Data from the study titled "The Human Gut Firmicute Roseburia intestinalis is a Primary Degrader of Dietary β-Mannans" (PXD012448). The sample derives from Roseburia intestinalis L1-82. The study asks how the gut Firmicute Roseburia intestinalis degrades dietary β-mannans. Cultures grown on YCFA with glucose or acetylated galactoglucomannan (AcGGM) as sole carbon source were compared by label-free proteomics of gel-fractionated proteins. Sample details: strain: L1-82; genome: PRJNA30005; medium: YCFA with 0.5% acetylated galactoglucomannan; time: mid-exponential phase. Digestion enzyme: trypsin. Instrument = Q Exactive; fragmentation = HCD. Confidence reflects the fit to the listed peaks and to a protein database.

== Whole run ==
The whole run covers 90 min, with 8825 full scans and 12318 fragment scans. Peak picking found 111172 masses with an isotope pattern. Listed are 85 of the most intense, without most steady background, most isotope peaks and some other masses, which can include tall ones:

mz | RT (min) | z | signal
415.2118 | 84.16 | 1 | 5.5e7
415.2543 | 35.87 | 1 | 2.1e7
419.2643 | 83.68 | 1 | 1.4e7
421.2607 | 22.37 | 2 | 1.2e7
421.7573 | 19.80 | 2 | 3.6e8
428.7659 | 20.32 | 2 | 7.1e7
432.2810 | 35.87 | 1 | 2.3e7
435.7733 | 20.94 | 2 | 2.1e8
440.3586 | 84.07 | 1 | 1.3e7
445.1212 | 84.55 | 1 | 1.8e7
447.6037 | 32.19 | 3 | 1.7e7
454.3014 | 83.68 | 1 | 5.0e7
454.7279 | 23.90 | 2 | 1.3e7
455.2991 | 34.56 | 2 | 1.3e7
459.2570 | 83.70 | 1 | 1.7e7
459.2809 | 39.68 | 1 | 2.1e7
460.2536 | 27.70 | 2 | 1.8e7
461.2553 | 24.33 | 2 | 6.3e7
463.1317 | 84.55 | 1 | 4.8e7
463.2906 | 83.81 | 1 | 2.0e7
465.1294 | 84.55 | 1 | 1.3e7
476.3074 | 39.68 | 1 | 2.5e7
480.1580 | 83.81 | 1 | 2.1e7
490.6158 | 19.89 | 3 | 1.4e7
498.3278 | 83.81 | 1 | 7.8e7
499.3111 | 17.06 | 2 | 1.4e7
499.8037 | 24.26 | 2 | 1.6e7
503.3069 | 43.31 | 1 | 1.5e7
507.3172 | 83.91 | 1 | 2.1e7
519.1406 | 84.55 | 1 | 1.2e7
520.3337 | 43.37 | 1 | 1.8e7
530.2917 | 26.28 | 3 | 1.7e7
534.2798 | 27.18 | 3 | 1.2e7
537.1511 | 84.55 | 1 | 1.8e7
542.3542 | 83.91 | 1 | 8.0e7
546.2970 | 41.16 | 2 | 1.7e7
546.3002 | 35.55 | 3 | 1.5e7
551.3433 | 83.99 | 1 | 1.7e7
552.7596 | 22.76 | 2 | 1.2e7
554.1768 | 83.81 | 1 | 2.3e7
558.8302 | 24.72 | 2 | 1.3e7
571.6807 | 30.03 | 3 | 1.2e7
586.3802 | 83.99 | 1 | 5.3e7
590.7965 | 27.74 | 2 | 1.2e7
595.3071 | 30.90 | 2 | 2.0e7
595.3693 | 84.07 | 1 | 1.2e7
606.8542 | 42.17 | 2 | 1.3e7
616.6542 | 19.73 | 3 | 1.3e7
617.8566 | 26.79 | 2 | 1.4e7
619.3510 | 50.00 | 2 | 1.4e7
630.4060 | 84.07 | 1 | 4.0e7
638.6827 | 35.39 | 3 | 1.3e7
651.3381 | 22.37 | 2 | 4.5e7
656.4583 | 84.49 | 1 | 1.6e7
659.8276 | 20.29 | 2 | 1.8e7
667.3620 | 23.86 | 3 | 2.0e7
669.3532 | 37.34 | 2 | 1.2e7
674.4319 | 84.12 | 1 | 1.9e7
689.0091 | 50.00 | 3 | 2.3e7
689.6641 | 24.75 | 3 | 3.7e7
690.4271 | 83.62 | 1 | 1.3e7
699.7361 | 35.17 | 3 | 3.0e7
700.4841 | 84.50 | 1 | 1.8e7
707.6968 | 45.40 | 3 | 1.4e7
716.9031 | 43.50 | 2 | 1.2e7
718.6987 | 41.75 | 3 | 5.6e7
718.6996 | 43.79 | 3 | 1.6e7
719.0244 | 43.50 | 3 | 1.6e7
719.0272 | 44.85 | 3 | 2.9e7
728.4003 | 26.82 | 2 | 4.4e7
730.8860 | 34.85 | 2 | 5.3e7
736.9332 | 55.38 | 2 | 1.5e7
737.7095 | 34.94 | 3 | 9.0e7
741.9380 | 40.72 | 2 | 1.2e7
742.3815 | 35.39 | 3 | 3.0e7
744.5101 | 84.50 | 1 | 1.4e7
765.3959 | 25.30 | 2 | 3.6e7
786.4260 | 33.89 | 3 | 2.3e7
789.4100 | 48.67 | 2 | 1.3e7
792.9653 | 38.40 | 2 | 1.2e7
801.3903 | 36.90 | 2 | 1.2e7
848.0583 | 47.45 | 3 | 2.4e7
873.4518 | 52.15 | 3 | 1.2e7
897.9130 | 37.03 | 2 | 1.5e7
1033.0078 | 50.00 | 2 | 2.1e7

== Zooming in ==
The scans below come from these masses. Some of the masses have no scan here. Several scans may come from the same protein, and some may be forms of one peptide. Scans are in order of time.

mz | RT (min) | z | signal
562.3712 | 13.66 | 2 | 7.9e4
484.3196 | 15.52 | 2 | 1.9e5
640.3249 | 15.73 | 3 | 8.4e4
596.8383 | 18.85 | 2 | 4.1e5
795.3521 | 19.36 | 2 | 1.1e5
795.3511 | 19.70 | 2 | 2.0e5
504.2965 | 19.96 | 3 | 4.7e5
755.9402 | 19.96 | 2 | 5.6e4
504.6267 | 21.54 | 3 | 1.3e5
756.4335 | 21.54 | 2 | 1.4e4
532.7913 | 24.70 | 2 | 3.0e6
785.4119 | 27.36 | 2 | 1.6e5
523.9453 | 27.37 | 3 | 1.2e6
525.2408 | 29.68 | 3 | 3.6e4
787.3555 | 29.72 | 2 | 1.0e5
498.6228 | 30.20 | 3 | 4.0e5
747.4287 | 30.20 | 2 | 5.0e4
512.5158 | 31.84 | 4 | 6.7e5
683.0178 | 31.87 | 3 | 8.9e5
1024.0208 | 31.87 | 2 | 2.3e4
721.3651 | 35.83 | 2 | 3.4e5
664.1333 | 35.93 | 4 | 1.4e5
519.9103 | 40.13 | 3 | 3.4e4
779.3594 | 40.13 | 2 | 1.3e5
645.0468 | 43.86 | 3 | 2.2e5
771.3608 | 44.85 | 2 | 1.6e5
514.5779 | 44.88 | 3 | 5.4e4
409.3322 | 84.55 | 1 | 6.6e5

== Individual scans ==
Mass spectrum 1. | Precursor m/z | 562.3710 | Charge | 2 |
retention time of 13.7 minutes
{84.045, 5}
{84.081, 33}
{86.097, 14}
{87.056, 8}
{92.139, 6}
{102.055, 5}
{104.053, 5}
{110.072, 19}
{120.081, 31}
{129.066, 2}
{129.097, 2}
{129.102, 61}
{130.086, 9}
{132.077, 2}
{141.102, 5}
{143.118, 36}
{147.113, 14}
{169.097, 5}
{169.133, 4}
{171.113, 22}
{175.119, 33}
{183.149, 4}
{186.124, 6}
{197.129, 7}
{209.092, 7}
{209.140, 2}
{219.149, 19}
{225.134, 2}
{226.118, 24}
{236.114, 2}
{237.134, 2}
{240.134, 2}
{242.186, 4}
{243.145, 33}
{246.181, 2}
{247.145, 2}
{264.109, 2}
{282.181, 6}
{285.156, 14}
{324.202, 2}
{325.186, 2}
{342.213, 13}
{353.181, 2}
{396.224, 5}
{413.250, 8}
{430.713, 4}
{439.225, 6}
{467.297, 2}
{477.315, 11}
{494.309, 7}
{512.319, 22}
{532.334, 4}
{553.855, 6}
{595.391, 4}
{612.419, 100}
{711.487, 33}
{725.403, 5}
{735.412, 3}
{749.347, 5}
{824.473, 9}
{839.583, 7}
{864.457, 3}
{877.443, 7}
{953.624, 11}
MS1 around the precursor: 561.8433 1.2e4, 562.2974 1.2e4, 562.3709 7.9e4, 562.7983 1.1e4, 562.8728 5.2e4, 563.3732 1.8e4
Best hit: AVNKVPVLKR [almost certain, 99%]
From: Small ribosomal subunit protein uS4 (rpsD, C7GCX6)
Peak assignments: immonium K-NH3 = 84.081; immonium L/I = 86.097; immonium N = 87.056; a2 = 143.118; internal VP-CO = 169.133; b2 = 171.113; y1 = 175.119; internal VP = 197.129; internal LK = 242.186; internal NK = 243.145; b3 = 285.156; internal VNK = 342.213; b4-NH3 = 396.224; b4 = 413.250; y8²⁺ = 477.315; b5-H2O = 494.309; b5 = 512.319; precursor-NH3²⁺ = 553.855; y5-NH3 = 595.391; y5 = 612.419; y6 = 711.487; y7 = 839.583; y8 = 953.624

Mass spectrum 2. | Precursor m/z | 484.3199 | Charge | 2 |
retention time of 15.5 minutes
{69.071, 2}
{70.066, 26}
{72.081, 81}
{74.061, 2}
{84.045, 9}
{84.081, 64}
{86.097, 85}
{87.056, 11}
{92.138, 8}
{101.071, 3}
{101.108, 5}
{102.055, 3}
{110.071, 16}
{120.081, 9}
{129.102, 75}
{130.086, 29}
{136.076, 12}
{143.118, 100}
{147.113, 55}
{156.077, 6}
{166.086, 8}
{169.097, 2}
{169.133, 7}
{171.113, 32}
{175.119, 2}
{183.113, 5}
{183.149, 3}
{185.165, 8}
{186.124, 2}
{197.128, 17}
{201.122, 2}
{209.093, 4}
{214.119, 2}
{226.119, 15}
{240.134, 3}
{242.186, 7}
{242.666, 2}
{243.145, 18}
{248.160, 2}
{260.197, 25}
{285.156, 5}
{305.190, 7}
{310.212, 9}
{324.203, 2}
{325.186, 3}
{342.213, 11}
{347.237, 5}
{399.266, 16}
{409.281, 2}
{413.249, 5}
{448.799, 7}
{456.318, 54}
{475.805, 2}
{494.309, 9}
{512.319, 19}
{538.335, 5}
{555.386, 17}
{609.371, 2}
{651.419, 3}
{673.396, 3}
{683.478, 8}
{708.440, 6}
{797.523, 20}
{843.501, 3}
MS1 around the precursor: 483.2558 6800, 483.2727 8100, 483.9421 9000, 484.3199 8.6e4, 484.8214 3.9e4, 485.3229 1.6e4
Against scan 1, this peptide measures about 156.10 Da lighter. Recurring here: scan 1's b2, b3, b4 and b5. Moved by the same mass, divided by the ion's charge: scan 1's y5 to 456.318 (y4 here), y6 to 555.386 (y5 here), y7 to 683.478 (y6 here), y8 to 797.523 (y7 here), y8²⁺ to 399.266 (y7²⁺ here).
Best hit: AVNKVPVLK [almost certain, 99%]
From: Small ribosomal subunit protein uS4 (rpsD, C7GCX6)
Peak assignments: immonium P = 70.066; immonium V = 72.081; immonium K-NH3 = 84.081; immonium L/I = 86.097; immonium N = 87.056; immonium K = 101.108; y1-H2O = 129.102; y1-NH3 = 130.086; a2 = 143.118; y1 = 147.113; internal VP-CO = 169.133; b2 = 171.113; internal VN-CO = 186.124; internal VP = 197.128; internal VN = 214.119; y2-H2O = 242.186; internal NK = 243.145; y2 = 260.197; b3 = 285.156; b6²⁺ = 305.190; internal PVL = 310.212; internal VNK = 342.213; y7²⁺ = 399.266; internal VPVL = 409.281; b4 = 413.249; y8²⁺ = 448.799; y4 = 456.318; precursor-NH3²⁺ = 475.805; b5-H2O = 494.309; b5 = 512.319; y5 = 555.386; b6 = 609.371; y6 = 683.478; b7 = 708.440; y7 = 797.523

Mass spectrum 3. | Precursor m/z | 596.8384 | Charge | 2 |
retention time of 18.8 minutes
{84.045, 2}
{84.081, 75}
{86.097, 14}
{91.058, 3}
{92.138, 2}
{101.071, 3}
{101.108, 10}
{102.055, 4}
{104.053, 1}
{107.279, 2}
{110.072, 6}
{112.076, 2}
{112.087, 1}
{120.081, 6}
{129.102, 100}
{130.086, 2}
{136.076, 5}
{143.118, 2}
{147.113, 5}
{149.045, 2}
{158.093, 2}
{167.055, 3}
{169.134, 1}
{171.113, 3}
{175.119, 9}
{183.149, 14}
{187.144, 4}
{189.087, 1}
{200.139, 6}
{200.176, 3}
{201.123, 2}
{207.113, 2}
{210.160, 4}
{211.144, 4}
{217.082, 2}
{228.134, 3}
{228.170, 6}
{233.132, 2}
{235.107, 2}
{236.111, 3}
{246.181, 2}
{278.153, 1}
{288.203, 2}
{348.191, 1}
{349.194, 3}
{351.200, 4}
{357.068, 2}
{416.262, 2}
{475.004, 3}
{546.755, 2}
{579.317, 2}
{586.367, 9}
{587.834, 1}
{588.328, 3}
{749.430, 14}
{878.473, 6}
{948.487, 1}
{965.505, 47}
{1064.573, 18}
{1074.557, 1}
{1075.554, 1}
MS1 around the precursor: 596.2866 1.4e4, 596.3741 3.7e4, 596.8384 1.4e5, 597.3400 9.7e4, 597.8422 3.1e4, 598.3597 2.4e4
Best hit: KVSEYGLQLR [almost certain, 99%]
From: Small ribosomal subunit protein uS4 (rpsD, C7GCX6)
Peak assignments: immonium E-H2O = 84.045; immonium K-NH3 = 84.081; immonium L/I = 86.097; immonium Q = 101.071; a1 = 101.108; immonium E = 102.055; immonium R-NH3 = 112.087; immonium Y = 136.076; y1-NH3 = 158.093; y1 = 175.119; a2 = 200.176; b2-H2O = 210.160; b2-NH3 = 211.144; b2 = 228.170; y2 = 288.203; y3 = 416.262; y5 = 586.367; precursor-H2O²⁺ = 587.834; precursor-NH3²⁺ = 588.328; y6 = 749.430; y7 = 878.473; y8-NH3 = 948.487; y8 = 965.505; y9 = 1064.573

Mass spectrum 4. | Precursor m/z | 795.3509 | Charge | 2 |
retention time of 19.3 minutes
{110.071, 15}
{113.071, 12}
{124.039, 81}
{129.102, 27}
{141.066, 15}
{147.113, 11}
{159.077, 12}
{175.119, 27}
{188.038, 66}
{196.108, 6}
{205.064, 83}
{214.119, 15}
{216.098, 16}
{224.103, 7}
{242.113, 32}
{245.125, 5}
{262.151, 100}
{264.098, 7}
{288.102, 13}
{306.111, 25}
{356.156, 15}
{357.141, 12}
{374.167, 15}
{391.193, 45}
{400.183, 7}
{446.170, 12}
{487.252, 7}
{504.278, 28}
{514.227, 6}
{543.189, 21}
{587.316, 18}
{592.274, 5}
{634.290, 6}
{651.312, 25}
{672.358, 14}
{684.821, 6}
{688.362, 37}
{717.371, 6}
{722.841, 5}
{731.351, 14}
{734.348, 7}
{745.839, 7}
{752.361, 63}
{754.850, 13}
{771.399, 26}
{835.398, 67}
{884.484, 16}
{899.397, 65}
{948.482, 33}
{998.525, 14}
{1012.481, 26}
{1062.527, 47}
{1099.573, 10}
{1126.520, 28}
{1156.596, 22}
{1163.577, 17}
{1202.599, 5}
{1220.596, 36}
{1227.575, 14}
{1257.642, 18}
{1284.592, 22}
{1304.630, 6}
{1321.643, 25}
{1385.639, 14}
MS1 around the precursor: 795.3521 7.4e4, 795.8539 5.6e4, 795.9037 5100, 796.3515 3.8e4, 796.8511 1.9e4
Best hit: GM(+15.99)TGTNLM(+31.99)TMLESR [more likely than not, 65%] / GM(+15.99)TGTNLMTM(+31.99)LESR [less likely, 25%]
From: Small ribosomal subunit protein uS4 (rpsD, C7GCX6)
Peak assignments, taking the likeliest candidate: b2-CH4SO = 141.066; y1 = 175.119; b2 = 205.064; b3-CH4SO = 242.113; y2-NH3 = 245.125; y2 = 262.151; b3-H2O = 288.102; b3 = 306.111; y3-NH3 = 374.167; y3 = 391.193; b5-CH4SO = 400.183; b5-H2O = 446.170; y4-NH3 = 487.252; y4 = 504.278; b6-CH4SO = 514.227; y11-NH3²⁺ = 634.290; y7 = 899.397; y8 = 1012.481; y9 = 1126.520; y10 = 1227.575; y11 = 1284.592; y12 = 1385.639

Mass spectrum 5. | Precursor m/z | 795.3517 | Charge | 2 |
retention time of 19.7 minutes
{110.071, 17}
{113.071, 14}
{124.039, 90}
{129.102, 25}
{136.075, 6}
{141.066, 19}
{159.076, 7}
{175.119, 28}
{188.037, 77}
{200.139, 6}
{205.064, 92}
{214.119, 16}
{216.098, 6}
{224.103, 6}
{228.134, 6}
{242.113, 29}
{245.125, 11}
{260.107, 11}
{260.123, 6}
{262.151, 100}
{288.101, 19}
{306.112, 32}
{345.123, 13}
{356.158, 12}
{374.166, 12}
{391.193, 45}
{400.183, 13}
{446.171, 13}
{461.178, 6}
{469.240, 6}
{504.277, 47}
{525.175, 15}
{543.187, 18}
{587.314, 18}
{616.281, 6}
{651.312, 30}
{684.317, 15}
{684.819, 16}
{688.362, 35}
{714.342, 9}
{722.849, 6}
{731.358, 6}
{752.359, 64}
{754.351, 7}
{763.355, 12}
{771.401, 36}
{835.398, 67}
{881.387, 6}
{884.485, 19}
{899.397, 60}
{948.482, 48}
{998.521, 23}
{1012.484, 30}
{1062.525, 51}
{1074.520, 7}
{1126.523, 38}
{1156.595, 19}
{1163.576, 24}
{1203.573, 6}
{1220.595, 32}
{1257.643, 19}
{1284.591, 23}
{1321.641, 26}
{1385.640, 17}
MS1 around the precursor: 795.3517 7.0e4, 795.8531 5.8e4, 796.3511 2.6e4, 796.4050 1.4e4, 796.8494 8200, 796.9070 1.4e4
Best hit: GM(+15.99)TGTNLM(+31.99)TMLESR [more likely than not, 65%] / GM(+15.99)TGTNLMTM(+31.99)LESR [less likely, 25%]
From: Small ribosomal subunit protein uS4 (rpsD, C7GCX6)
Peak assignments, taking the likeliest candidate: b2-CH4SO = 141.066; y1 = 175.119; b2 = 205.064; b3-CH4SO = 242.113; y2-NH3 = 245.125; internal TGT = 260.123; y2 = 262.151; b3-H2O = 288.101; b3 = 306.112; b4-H2O = 345.123; y3-NH3 = 374.166; y3 = 391.193; b5-CH4SO = 400.183; b5-H2O = 446.171; y4 = 504.277; y12-H2O²⁺ = 684.317; y12-H2O²⁺ 13C = 684.819; precursor-CH4SO²⁺ = 763.355; y7-H2O = 881.387; y7 = 899.397; y8 = 1012.484; y9 = 1126.523; y11 = 1284.591; y12 = 1385.640

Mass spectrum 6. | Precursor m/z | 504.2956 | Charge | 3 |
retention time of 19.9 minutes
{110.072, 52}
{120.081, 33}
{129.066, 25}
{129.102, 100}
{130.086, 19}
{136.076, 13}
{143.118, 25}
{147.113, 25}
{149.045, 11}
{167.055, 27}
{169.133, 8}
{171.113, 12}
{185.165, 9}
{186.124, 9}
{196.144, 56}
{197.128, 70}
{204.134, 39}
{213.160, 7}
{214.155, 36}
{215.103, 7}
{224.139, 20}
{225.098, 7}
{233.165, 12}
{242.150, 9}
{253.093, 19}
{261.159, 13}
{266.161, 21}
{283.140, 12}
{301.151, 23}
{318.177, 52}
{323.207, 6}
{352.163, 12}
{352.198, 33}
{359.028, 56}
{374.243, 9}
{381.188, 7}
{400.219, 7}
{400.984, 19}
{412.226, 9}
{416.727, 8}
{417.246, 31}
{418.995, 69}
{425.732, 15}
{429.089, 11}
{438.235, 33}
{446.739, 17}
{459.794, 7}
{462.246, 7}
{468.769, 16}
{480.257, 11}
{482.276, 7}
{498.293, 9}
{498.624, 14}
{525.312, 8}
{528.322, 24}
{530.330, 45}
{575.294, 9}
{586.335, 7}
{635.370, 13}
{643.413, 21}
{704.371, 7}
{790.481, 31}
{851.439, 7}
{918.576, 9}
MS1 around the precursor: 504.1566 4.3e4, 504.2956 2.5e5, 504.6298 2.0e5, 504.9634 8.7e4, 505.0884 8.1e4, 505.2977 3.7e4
Best hit: QIVDHKFILVNGK [almost certain, 99%]
From: Small ribosomal subunit protein uS4 (rpsD, C7GCX6)
Peak assignments: immonium H = 110.072; immonium F = 120.081; y1-H2O = 129.102; y1-NH3 = 130.086; y1 = 147.113; internal IV-CO = 185.165; y2-H2O = 186.124; y2 = 204.134; internal IV = 213.160; a2 = 214.155; internal VD = 215.103; b2-H2O = 224.139; internal DH-CO = 225.098; internal FI-CO = 233.165; b2 = 242.150; internal DH = 253.093; internal FI = 261.159; internal HK = 266.161; y3-NH3 = 301.151; y3 = 318.177; b3-H2O = 323.207; internal VDH = 352.163; b6-H2O²⁺ = 352.198; internal FIL = 374.243; internal DHK = 381.188; y4-NH3 = 400.219; y4 = 417.246; b7-H2O²⁺ = 425.732; b4-H2O = 438.235; y8²⁺ = 459.794; internal VDHK = 480.257; b8-H2O²⁺ = 482.276; precursor-H2O³⁺ = 498.293; precursor-NH3³⁺ = 498.624; y9²⁺ = 528.322; y5 = 530.330; b5-H2O = 575.294; y11²⁺ = 635.370; y6 = 643.413; b6-NH3 = 704.371; y7 = 790.481; b7-NH3 = 851.439; y8 = 918.576

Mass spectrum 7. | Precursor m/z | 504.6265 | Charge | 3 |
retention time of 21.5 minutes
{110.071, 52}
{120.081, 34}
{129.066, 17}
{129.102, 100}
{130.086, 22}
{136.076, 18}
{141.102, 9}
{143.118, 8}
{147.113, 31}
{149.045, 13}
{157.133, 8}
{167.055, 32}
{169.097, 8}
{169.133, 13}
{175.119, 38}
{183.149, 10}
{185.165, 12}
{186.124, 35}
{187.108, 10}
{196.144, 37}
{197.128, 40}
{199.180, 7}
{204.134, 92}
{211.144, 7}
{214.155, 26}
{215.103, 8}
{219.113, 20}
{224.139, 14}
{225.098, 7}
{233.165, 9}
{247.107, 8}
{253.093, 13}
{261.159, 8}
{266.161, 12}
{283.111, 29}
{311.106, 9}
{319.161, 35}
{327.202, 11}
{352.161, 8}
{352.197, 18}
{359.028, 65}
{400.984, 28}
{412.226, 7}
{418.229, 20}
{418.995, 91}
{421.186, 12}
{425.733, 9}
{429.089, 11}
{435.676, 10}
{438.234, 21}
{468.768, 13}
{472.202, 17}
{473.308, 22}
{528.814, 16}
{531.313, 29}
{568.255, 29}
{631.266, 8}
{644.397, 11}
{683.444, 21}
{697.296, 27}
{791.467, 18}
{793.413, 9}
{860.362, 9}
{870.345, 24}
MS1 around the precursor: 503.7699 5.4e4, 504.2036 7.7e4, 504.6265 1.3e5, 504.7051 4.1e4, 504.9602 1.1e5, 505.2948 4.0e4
Compared with scan 6, the neutral mass is about 0.99 Da heavier. Shared peaks include that scan's y1 and y2. Shifted by that mass: scan 6's y3 to 319.161, y4 to 418.229, y5 to 531.313, y6 to 644.397, y7 to 791.467.
Best hit: QIVDHKFILVN(+0.98)GK [almost certain, 99%]
From: Small ribosomal subunit protein uS4 (rpsD, C7GCX6)
Peak assignments: immonium H = 110.071; immonium F = 120.081; y1-H2O = 129.102; y1-NH3 = 130.086; y1 = 147.113; y2-H2O = 186.124; y2-NH3 = 187.108; y2 = 204.134; a2 = 214.155; b2-H2O = 224.139; y5²⁺ = 266.161; y3 = 319.161; internal VDH = 352.161; b6-H2O²⁺ = 352.197; y4 = 418.229; b7-H2O²⁺ = 425.733; b4-H2O = 438.234; internal FILV = 473.308; y9²⁺ = 528.814; y5 = 531.313; y6 = 644.397; y7 = 791.467

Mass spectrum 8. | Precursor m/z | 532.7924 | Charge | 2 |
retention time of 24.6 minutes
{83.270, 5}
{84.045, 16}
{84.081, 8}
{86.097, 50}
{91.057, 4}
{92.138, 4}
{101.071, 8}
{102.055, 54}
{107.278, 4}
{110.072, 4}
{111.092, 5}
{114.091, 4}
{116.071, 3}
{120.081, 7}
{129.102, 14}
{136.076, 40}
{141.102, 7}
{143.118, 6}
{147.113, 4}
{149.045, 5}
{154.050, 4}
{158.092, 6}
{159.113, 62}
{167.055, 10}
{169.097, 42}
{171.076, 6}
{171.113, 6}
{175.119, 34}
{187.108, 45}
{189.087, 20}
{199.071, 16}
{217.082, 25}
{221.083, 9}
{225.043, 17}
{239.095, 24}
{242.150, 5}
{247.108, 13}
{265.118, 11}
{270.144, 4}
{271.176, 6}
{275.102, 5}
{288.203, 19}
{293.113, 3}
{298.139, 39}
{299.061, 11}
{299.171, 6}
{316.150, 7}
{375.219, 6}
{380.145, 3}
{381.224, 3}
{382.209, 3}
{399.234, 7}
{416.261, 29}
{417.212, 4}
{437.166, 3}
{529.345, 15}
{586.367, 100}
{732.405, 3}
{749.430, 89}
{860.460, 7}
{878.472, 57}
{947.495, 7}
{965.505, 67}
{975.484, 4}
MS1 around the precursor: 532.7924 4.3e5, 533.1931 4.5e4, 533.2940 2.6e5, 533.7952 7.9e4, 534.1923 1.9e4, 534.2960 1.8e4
Compared with scan 3, the neutral mass is about 128.09 Da lighter. Recurring here: that scan's y1, y2, y3, y5, y6, y7 and y8.
Best hit: VSEYGLQLR [almost certain, 99%]
From: Small ribosomal subunit protein uS4 (rpsD, C7GCX6)
Peak assignments: immonium E-H2O = 84.045; immonium L/I = 86.097; immonium Q = 101.071; immonium E = 102.055; immonium Y = 136.076; internal GL-CO = 143.118; y1-NH3 = 158.092; a2 = 159.113; b2-H2O = 169.097; internal GL = 171.113; y1 = 175.119; b2 = 187.108; internal SE-CO = 189.087; internal SE-H2O = 199.071; internal SE = 217.082; internal LQ = 242.150; internal EY-CO = 265.118; y2-NH3 = 271.176; internal EY-H2O = 275.102; y2 = 288.203; internal EY = 293.113; b3-H2O = 298.139; internal GLQ = 299.171; b3 = 316.150; y6²⁺ = 375.219; internal SEY = 380.145; y3-NH3 = 399.234; y3 = 416.261; internal SEYG = 437.166; y4 = 529.345; y5 = 586.367; y6-NH3 = 732.405; y6 = 749.430; y7-H2O = 860.460; y7 = 878.472; y8-H2O = 947.495; y8 = 965.505

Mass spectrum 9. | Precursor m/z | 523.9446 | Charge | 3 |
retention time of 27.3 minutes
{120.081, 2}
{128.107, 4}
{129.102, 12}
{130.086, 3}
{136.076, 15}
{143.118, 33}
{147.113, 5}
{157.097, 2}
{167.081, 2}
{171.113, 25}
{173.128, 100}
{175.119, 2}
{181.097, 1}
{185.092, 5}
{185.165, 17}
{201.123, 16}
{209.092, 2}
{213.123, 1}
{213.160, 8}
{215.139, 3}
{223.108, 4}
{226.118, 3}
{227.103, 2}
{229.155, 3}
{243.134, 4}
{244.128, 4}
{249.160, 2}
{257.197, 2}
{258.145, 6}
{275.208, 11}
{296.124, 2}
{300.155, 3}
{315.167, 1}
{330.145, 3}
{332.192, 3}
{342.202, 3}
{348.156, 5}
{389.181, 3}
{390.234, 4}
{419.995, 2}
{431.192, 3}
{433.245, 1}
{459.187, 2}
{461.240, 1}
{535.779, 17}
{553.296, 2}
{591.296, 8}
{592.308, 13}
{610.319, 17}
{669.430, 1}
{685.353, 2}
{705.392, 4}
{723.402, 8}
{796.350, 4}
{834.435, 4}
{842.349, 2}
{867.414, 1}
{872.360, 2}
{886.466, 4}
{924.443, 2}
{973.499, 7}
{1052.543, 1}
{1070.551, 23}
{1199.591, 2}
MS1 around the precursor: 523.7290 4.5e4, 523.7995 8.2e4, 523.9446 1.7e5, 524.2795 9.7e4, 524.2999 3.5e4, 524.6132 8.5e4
Best hit: SLGLEPSYLGYDKK [almost certain, 99%]
From: Small ribosomal subunit protein uS4 (rpsD, C7GCX6)
Peak assignments: y1-H2O = 129.102; y1-NH3 = 130.086; immonium Y = 136.076; internal LG-CO = 143.118; y1 = 147.113; internal PS-CO = 157.097; internal PS-H2O = 167.081; internal LG = 171.113; a2 = 173.128; internal PS = 185.092; b2 = 201.123; internal EP-H2O = 209.092; internal LE-CO = 215.139; internal EP = 227.103; internal LE = 243.134; internal DK = 244.128; y2-H2O = 257.197; b3 = 258.145; y2 = 275.208; internal GLE = 300.155; internal PSY-H2O = 330.145; internal PSY = 348.156; y3 = 390.234; internal PSYL = 461.240; y9²⁺ = 535.779; y4 = 553.296; y10-H2O²⁺ = 591.296; y5-H2O = 592.308; y5 = 610.319; y12²⁺ = 685.353; y6-H2O = 705.392; y6 = 723.402; y7 = 886.466; y8 = 973.499; y9-H2O = 1052.543; y9 = 1070.551; y10 = 1199.591

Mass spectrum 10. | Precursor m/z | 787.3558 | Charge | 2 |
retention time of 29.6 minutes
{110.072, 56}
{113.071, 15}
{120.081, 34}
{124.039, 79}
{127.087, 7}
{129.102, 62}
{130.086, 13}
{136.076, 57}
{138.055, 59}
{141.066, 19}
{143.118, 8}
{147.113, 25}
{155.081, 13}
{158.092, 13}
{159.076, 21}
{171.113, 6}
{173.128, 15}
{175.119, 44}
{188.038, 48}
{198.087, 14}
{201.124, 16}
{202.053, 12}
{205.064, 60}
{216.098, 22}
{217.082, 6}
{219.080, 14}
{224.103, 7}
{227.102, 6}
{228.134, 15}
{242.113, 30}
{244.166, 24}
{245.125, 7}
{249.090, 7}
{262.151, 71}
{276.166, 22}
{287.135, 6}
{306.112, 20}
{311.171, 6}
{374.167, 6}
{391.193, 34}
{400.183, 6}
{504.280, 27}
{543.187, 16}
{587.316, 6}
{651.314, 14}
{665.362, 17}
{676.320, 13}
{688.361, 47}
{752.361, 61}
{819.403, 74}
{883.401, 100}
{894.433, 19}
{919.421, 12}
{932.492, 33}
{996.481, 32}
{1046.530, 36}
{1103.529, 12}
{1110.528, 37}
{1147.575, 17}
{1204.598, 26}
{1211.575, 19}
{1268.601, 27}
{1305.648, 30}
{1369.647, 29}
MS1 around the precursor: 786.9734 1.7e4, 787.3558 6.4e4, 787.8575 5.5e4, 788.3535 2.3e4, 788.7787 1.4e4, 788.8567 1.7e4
Best hit: GM(+15.99)TGTNLMTM(+15.99)LESR [almost certain, 99%]
From: Small ribosomal subunit protein uS4 (rpsD, C7GCX6)
Peak assignments: b2-CH4SO = 141.066; y1-NH3 = 158.092; y1 = 175.119; b2 = 205.064; b3-CH4SO = 242.113; y2-NH3 = 245.125; y2 = 262.151; b3 = 306.112; y3-NH3 = 374.167; y3 = 391.193; b5-CH4SO = 400.183; y4 = 504.280; y5-CH4SO = 587.316; y5 = 651.314; y12-H2O²⁺ = 676.320; y6-CH4SO = 688.361; y6 = 752.361; y7-CH4SO = 819.403; y7 = 883.401; y8-CH4SO = 932.492; y8 = 996.481; y9-CH4SO = 1046.530; y9 = 1110.528; y10-CH4SO = 1147.575; y11-CH4SO = 1204.598; y10 = 1211.575; y11 = 1268.601; y12-CH4SO = 1305.648; y12 = 1369.647

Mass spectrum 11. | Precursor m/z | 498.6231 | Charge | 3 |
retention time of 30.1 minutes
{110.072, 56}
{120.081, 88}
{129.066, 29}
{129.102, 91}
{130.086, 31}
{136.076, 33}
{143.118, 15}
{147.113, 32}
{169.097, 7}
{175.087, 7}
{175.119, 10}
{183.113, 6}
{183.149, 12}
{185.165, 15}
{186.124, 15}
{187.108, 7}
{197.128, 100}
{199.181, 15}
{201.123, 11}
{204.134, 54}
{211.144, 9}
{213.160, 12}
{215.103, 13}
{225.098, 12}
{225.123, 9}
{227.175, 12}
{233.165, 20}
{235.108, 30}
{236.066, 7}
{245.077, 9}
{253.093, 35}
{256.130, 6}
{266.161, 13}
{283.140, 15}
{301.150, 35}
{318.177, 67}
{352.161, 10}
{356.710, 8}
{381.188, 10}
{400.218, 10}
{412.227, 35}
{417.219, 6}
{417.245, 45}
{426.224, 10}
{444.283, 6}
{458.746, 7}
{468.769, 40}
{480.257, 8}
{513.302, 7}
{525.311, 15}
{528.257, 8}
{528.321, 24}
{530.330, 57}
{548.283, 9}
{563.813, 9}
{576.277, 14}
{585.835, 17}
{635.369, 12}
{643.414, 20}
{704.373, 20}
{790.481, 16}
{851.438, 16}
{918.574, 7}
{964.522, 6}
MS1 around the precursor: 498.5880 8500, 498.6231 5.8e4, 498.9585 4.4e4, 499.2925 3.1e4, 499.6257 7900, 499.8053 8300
Relative to scan 6, the neutral mass is about 17.02 Da lighter. Recurring here: scan 6's y3, y4, y5, y6, y7, y8, y9²⁺ and y11²⁺.
Best hit: (-17.03)-QIVDHKFILVNGK [almost certain, 99%]
From: Small ribosomal subunit protein uS4 (rpsD, C7GCX6)
Peak assignments: immonium H = 110.072; immonium F = 120.081; y1-H2O = 129.102; y1-NH3 = 130.086; y1 = 147.113; internal IV-CO = 185.165; y2-H2O = 186.124; y2-NH3 = 187.108; a2 = 197.128; internal IL-CO = 199.181; y2 = 204.134; internal IV = 213.160; internal VD = 215.103; internal DH-CO = 225.098; b2 = 225.123; internal IL = 227.175; internal DH = 253.093; internal HK = 266.161; y3-NH3 = 301.150; y3 = 318.177; internal VDH = 352.161; internal DHK = 381.188; y4-NH3 = 400.218; b7-H2O²⁺ = 417.219; y4 = 417.245; b7²⁺ = 426.224; internal VDHK = 480.257; y5-NH3 = 513.302; internal DHKF = 528.257; y9²⁺ = 528.321; y5 = 530.330; a5 = 548.283; b5 = 576.277; y10²⁺ = 585.835; y11²⁺ = 635.369; y6 = 643.414; b6 = 704.373; y7 = 790.481; b7 = 851.438; y8 = 918.574; b8 = 964.522

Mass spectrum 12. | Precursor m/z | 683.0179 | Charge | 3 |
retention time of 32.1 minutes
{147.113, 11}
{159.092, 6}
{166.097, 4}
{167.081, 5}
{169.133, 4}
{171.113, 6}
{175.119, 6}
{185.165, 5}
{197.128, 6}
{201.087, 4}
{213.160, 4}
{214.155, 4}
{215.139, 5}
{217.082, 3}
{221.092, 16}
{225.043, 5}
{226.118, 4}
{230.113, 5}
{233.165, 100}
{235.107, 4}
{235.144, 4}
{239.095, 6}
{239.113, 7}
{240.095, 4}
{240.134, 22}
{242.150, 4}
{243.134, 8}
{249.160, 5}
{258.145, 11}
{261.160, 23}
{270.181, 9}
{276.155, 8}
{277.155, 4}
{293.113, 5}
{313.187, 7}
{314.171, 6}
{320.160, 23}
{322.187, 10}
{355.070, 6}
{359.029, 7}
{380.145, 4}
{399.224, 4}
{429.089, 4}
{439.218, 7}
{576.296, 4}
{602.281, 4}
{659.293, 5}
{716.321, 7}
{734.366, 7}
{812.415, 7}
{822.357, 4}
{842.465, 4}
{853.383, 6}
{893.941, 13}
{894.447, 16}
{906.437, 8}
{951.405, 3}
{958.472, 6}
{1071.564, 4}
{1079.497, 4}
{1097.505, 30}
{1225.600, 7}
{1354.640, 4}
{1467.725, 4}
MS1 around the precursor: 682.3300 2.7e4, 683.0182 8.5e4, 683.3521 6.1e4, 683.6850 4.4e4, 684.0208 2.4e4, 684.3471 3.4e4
Best hit: FIYGVLEKPFHNYYEK [almost certain, 99%]
From: Small ribosomal subunit protein uS4 (rpsD, C7GCX6)
Peak assignments: y1 = 147.113; internal VL-CO = 185.165; internal VL = 213.160; internal LE-CO = 215.139; internal YG = 221.092; a2 = 233.165; internal LE = 243.134; internal IY-CO = 249.160; y2-H2O = 258.145; b2 = 261.160; internal GVL = 270.181; y2 = 276.155; internal IY = 277.155; internal YE = 293.113; internal YGV = 320.160; internal GVLE = 399.224; y3 = 439.218; y4 = 602.281; internal PFHNY = 659.293; y5 = 716.321; y11²⁺ = 734.366; y13²⁺ = 812.415; internal PFHNYY = 822.357; y6 = 853.383; y14²⁺ = 893.941; y14²⁺ 13C = 894.447; y8-H2O = 1079.497; y8 = 1097.505; y9 = 1225.600; y10 = 1354.640; y11 = 1467.725

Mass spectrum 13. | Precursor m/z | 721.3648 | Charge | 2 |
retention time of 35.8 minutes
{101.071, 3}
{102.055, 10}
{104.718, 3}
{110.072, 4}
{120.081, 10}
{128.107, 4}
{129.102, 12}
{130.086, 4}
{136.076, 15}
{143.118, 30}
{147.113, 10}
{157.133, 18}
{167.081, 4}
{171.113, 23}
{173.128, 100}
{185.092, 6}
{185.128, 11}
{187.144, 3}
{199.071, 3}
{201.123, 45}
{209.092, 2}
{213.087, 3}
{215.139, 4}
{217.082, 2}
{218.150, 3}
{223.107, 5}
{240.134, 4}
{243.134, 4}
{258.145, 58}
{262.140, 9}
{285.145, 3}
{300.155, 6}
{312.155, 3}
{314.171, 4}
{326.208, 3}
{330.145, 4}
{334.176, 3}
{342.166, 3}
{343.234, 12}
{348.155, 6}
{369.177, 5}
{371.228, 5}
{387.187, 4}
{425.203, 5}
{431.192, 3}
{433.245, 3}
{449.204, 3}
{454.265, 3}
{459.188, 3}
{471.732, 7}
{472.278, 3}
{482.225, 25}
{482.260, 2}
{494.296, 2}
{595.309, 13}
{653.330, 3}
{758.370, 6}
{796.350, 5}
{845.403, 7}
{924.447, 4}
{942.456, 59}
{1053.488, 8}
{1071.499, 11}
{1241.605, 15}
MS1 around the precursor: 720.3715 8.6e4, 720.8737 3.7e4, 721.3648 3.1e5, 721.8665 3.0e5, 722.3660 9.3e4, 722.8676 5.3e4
Against scan 9, this peptide measures about 128.10 Da lighter. Recurring here: that scan's b2, b3 and y1. Moved by the same mass: that scan's y3 to 262.140 (y2 here), y4 to 425.203 (y3 here), y5 to 482.225 (y4 here), y6 to 595.309 (y5 here), y7 to 758.370 (y6 here).
Best hit: SLGLEPSYLGYDK [almost certain, 99%]
From: Small ribosomal subunit protein uS4 (rpsD, C7GCX6)
Peak assignments: immonium E = 102.055; y1-H2O = 129.102; y1-NH3 = 130.086; immonium Y = 136.076; internal LG-CO = 143.118; y1 = 147.113; internal PS-H2O = 167.081; internal LG = 171.113; a2 = 173.128; internal PS = 185.092; b2 = 201.123; internal LE-CO = 215.139; b3-H2O = 240.134; internal LE = 243.134; b3 = 258.145; y2 = 262.140; internal GLE = 300.155; internal PSY-H2O = 330.145; internal YLG = 334.176; a4 = 343.234; internal PSY = 348.155; b4 = 371.228; y3 = 425.203; internal LGYD = 449.204; y8²⁺ = 471.732; y4 = 482.225; b5-H2O = 482.260; y5 = 595.309; y6 = 758.370; y7 = 845.403; y8-H2O = 924.447; y8 = 942.456; y9-H2O = 1053.488; y9 = 1071.499; y11 = 1241.605

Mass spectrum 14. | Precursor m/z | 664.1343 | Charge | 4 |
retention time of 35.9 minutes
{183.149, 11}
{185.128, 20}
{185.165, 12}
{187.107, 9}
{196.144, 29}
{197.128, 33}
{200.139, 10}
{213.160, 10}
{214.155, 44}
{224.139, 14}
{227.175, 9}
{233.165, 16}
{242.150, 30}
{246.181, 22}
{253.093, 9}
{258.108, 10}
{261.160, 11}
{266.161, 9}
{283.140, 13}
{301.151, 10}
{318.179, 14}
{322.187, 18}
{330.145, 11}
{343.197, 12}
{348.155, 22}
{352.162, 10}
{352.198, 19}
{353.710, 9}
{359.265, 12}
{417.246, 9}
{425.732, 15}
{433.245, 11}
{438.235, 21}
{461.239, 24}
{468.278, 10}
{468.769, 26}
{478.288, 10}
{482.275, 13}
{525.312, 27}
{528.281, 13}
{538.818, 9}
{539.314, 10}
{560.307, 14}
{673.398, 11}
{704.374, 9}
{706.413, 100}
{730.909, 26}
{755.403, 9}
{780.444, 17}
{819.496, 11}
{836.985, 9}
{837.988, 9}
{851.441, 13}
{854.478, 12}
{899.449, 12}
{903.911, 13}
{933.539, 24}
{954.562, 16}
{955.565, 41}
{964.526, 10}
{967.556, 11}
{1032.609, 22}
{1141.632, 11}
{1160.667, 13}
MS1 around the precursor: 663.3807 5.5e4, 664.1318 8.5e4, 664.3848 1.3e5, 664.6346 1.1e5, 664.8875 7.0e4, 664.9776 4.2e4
Best hit: QIVDHKFILVN(+0.98)GKQVNIPSYLVK [almost certain, 99%]
From: Small ribosomal subunit protein uS4 (rpsD, C7GCX6)
Peak assignments: internal IV-CO = 185.165; internal IV = 213.160; a2 = 214.155; b2-H2O = 224.139; internal IL = 227.175; internal FI-CO = 233.165; b2 = 242.150; y2 = 246.181; internal DH = 253.093; internal FI = 261.160; internal HK = 266.161; internal N(+0.98)GK = 301.151; internal PSY-H2O = 330.145; internal PSY = 348.155; internal VDH = 352.162; b6-H2O²⁺ = 352.198; y6²⁺ = 353.710; y3 = 359.265; b7-H2O²⁺ = 425.732; b4-H2O = 438.235; internal IPSY = 461.239; b8-H2O²⁺ = 482.275; b9-H2O²⁺ = 538.818; internal PSYLV = 560.307; y12²⁺ = 673.398; b6-NH3 = 704.374; y6 = 706.413; y13²⁺ = 730.909; y14²⁺ = 780.444; y7 = 819.496; y15²⁺ = 836.985; b7-NH3 = 851.441; y8 = 933.539; b8-NH3 = 964.526; y9 = 1032.609; y10 = 1160.667

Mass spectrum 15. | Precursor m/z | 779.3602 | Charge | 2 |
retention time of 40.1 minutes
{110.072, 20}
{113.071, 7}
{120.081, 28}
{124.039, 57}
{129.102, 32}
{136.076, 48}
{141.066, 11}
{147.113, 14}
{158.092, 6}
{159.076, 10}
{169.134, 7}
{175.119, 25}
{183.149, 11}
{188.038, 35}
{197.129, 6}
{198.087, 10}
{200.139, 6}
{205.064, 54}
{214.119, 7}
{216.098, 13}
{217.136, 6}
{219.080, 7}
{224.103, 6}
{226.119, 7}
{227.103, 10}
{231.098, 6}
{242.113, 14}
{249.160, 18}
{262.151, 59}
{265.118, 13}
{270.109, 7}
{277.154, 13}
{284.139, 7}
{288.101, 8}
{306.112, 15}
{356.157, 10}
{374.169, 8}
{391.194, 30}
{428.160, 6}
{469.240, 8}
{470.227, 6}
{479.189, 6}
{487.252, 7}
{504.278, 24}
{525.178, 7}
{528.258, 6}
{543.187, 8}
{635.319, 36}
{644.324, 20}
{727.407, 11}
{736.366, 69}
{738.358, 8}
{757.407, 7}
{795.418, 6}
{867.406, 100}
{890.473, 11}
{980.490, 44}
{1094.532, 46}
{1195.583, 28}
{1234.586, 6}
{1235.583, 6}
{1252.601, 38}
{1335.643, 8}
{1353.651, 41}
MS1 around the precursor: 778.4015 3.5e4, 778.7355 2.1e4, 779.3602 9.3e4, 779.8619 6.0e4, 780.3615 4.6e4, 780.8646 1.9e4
Relative to scan 10, this peptide measures about 15.99 Da lighter. Recurring here: that scan's b2, b3, y1, y2, y3 and y4. Shifted by that mass: scan 10's y5 to 635.319, y6 to 736.366, y7 to 867.406, y8 to 980.490, y9 to 1094.532.
Best hit: GM(+15.99)TGTNLMTMLESR [almost certain, 99%]
From: Small ribosomal subunit protein uS4 (rpsD, C7GCX6)
Peak assignments: b2-CH4SO = 141.066; y1-NH3 = 158.092; internal TG = 159.076; y1 = 175.119; internal TN-H2O = 198.087; b2 = 205.064; internal TN = 216.098; b3-CH4SO = 242.113; y2 = 262.151; b3-H2O = 288.101; b3 = 306.112; y3-NH3 = 374.169; y3 = 391.194; y4-NH3 = 487.252; y4 = 504.278; y5 = 635.319; y6 = 736.366; y7 = 867.406; y8 = 980.490; y9 = 1094.532; y10 = 1195.583; y11-H2O = 1234.586; y11-NH3 = 1235.583; y11 = 1252.601; y12-H2O = 1335.643; y12 = 1353.651
Looks chimeric with: HYNLPAVSMQSTIYPEVVAGR (3+), giving b4 = 528.258; y7 = 727.407; b7 = 795.418; y8 = 890.473

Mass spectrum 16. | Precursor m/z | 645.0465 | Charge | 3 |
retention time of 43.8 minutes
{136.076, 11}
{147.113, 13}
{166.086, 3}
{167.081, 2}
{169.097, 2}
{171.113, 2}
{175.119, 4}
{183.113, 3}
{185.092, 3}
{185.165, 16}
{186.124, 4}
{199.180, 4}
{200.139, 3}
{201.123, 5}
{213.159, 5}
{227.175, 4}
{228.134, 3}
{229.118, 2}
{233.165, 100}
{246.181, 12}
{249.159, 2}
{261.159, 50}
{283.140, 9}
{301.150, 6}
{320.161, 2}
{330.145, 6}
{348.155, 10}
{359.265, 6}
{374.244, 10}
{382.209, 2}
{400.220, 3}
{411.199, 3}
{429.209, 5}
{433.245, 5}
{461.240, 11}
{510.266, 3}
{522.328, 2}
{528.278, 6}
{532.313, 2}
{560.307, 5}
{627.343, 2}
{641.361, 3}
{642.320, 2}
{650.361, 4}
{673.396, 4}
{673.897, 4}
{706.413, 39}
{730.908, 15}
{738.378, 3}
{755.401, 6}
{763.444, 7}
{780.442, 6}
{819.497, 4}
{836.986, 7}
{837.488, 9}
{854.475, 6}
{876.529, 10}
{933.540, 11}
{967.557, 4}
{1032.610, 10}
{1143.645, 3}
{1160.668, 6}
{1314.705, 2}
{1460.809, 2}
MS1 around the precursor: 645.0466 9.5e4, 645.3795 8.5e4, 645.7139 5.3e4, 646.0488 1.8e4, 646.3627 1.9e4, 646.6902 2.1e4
Compared with scan 14, the neutral mass is about 720.39 Da lighter. Shared peaks include that scan's y7, y8, y9, y10, y12²⁺, y13²⁺, y14²⁺ and y15²⁺.
Best hit: FILVN(+0.98)GKQVNIPSYLVK [almost certain, 98%]
From: Small ribosomal subunit protein uS4 (rpsD, C7GCX6)
Peak assignments: immonium Y = 136.076; y1 = 147.113; internal PS-H2O = 167.081; internal PS = 185.092; internal LV-CO = 185.165; internal GK = 186.124; internal IL-CO = 199.180; internal QV-CO = 200.139; internal LV = 213.159; internal IL = 227.175; internal QV = 228.134; a2 = 233.165; y2 = 246.181; b2 = 261.159; internal N(+0.98)GK = 301.150; internal PSY-H2O = 330.145; internal PSY = 348.155; y3 = 359.265; b3 = 374.244; internal VN(+0.98)GK = 400.220; internal N(+0.98)GKQ = 429.209; internal IPSY = 461.240; y4 = 522.328; internal PSYLV = 560.307; b6-H2O = 627.343; y12²⁺ = 673.396; y12²⁺ 13C = 673.897; y6 = 706.413; y13²⁺ = 730.908; y14²⁺ = 780.442; y7 = 819.497; y15²⁺ = 836.986; y15²⁺ 13C = 837.488; y8 = 933.540; y9 = 1032.610; y10-NH3 = 1143.645; y10 = 1160.668; y13 = 1460.809

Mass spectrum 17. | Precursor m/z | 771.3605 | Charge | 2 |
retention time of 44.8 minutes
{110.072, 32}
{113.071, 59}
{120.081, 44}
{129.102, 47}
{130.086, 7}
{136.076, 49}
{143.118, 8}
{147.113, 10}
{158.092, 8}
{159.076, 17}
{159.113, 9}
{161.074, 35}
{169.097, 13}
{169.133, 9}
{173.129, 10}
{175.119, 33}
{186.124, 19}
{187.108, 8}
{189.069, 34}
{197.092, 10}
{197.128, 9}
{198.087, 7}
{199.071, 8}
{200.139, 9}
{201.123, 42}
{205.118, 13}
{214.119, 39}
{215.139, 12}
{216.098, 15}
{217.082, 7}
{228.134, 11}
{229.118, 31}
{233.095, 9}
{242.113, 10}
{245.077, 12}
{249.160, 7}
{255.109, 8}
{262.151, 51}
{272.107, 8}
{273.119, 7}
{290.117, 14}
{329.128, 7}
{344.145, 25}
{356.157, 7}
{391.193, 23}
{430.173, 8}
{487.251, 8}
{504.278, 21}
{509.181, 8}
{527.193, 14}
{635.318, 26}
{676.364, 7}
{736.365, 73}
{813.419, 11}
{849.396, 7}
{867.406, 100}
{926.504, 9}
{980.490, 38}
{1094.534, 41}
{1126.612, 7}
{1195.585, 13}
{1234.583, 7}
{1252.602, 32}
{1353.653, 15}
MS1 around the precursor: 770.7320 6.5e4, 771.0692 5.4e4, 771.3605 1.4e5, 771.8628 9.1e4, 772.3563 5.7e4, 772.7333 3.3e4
Relative to scan 15, this peptide measures about 16.00 Da lighter. The peaks in common include scan 15's y5, y6, y7, y8, y9, y10, y11 and y12. Shifted by that mass: that scan's b2 to 189.069, b3 to 290.117.
Best hit: GMTGTNLMTMLESR [almost certain, 99%]
From: Small ribosomal subunit protein uS4 (rpsD, C7GCX6)
Peak assignments: y1-NH3 = 158.092; internal TG = 159.076; a2 = 161.074; y1 = 175.119; b2 = 189.069; internal TN-H2O = 198.087; internal ES-H2O = 199.071; internal NL-CO = 200.139; internal TN = 216.098; internal ES = 217.082; internal NL = 228.134; internal MT = 233.095; internal GTN-H2O = 255.109; y2 = 262.151; b3-H2O = 272.107; internal GTN = 273.119; b3 = 290.117; b4-H2O = 329.128; y3 = 391.193; b5-H2O = 430.173; y4-NH3 = 487.251; y4 = 504.278; y5 = 635.318; y6 = 736.365; y7-H2O = 849.396; y7 = 867.406; y8 = 980.490; y9 = 1094.534; y10 = 1195.585; y11-H2O = 1234.583; y11 = 1252.602; y12 = 1353.653

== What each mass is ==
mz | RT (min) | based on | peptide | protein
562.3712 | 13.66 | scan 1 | AVNKVPVLKR | rpsD
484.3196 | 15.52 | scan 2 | AVNKVPVLK | rpsD
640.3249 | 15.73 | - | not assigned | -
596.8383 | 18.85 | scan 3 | KVSEYGLQLR | rpsD
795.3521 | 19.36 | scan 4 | GM(+15.99)TGTNLM(+31.99)TMLESR (site uncertain) | rpsD
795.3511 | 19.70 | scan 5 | GM(+15.99)TGTNLM(+31.99)TMLESR (site uncertain) | rpsD
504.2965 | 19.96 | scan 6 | QIVDHKFILVNGK | rpsD
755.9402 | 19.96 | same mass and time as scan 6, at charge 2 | QIVDHKFILVNGK | rpsD
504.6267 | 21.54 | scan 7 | QIVDHKFILVN(+0.98)GK | rpsD
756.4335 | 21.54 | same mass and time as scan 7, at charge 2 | QIVDHKFILVN(+0.98)GK | rpsD
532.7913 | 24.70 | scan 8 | VSEYGLQLR | rpsD
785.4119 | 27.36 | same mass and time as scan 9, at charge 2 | SLGLEPSYLGYDKK | rpsD
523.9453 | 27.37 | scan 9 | SLGLEPSYLGYDKK | rpsD
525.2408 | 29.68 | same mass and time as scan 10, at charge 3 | GM(+15.99)TGTNLMTM(+15.99)LESR | rpsD
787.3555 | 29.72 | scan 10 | GM(+15.99)TGTNLMTM(+15.99)LESR | rpsD
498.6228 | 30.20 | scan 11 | (-17.03)-QIVDHKFILVNGK | rpsD
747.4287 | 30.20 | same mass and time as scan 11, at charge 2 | (-17.03)-QIVDHKFILVNGK | rpsD
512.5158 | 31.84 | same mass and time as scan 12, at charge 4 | FIYGVLEKPFHNYYEK | rpsD
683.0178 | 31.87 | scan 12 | FIYGVLEKPFHNYYEK | rpsD
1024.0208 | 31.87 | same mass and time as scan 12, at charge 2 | FIYGVLEKPFHNYYEK | rpsD
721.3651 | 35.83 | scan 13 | SLGLEPSYLGYDK | rpsD
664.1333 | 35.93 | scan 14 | QIVDHKFILVN(+0.98)GKQVNIPSYLVK | rpsD
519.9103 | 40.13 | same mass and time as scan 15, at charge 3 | GM(+15.99)TGTNLMTMLESR | rpsD
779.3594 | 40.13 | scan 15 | GM(+15.99)TGTNLMTMLESR | rpsD
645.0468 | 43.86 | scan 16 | FILVN(+0.98)GKQVNIPSYLVK | rpsD
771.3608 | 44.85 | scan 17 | GMTGTNLMTMLESR | rpsD
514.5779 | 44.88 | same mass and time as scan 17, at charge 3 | GMTGTNLMTMLESR | rpsD
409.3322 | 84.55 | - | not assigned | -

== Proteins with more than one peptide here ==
- Scans 1, 2, 3, 4, 5, 6, 7, 8, 9, 10, 11, 12, 13, 14, 15, 16 and 17: 11 peptides of Small ribosomal subunit protein uS4 (rpsD, C7GCX6). These scans cover residues 2-11, 14-27, 38-47, 54-69, 75-88 and 107-129 of its 197 residues.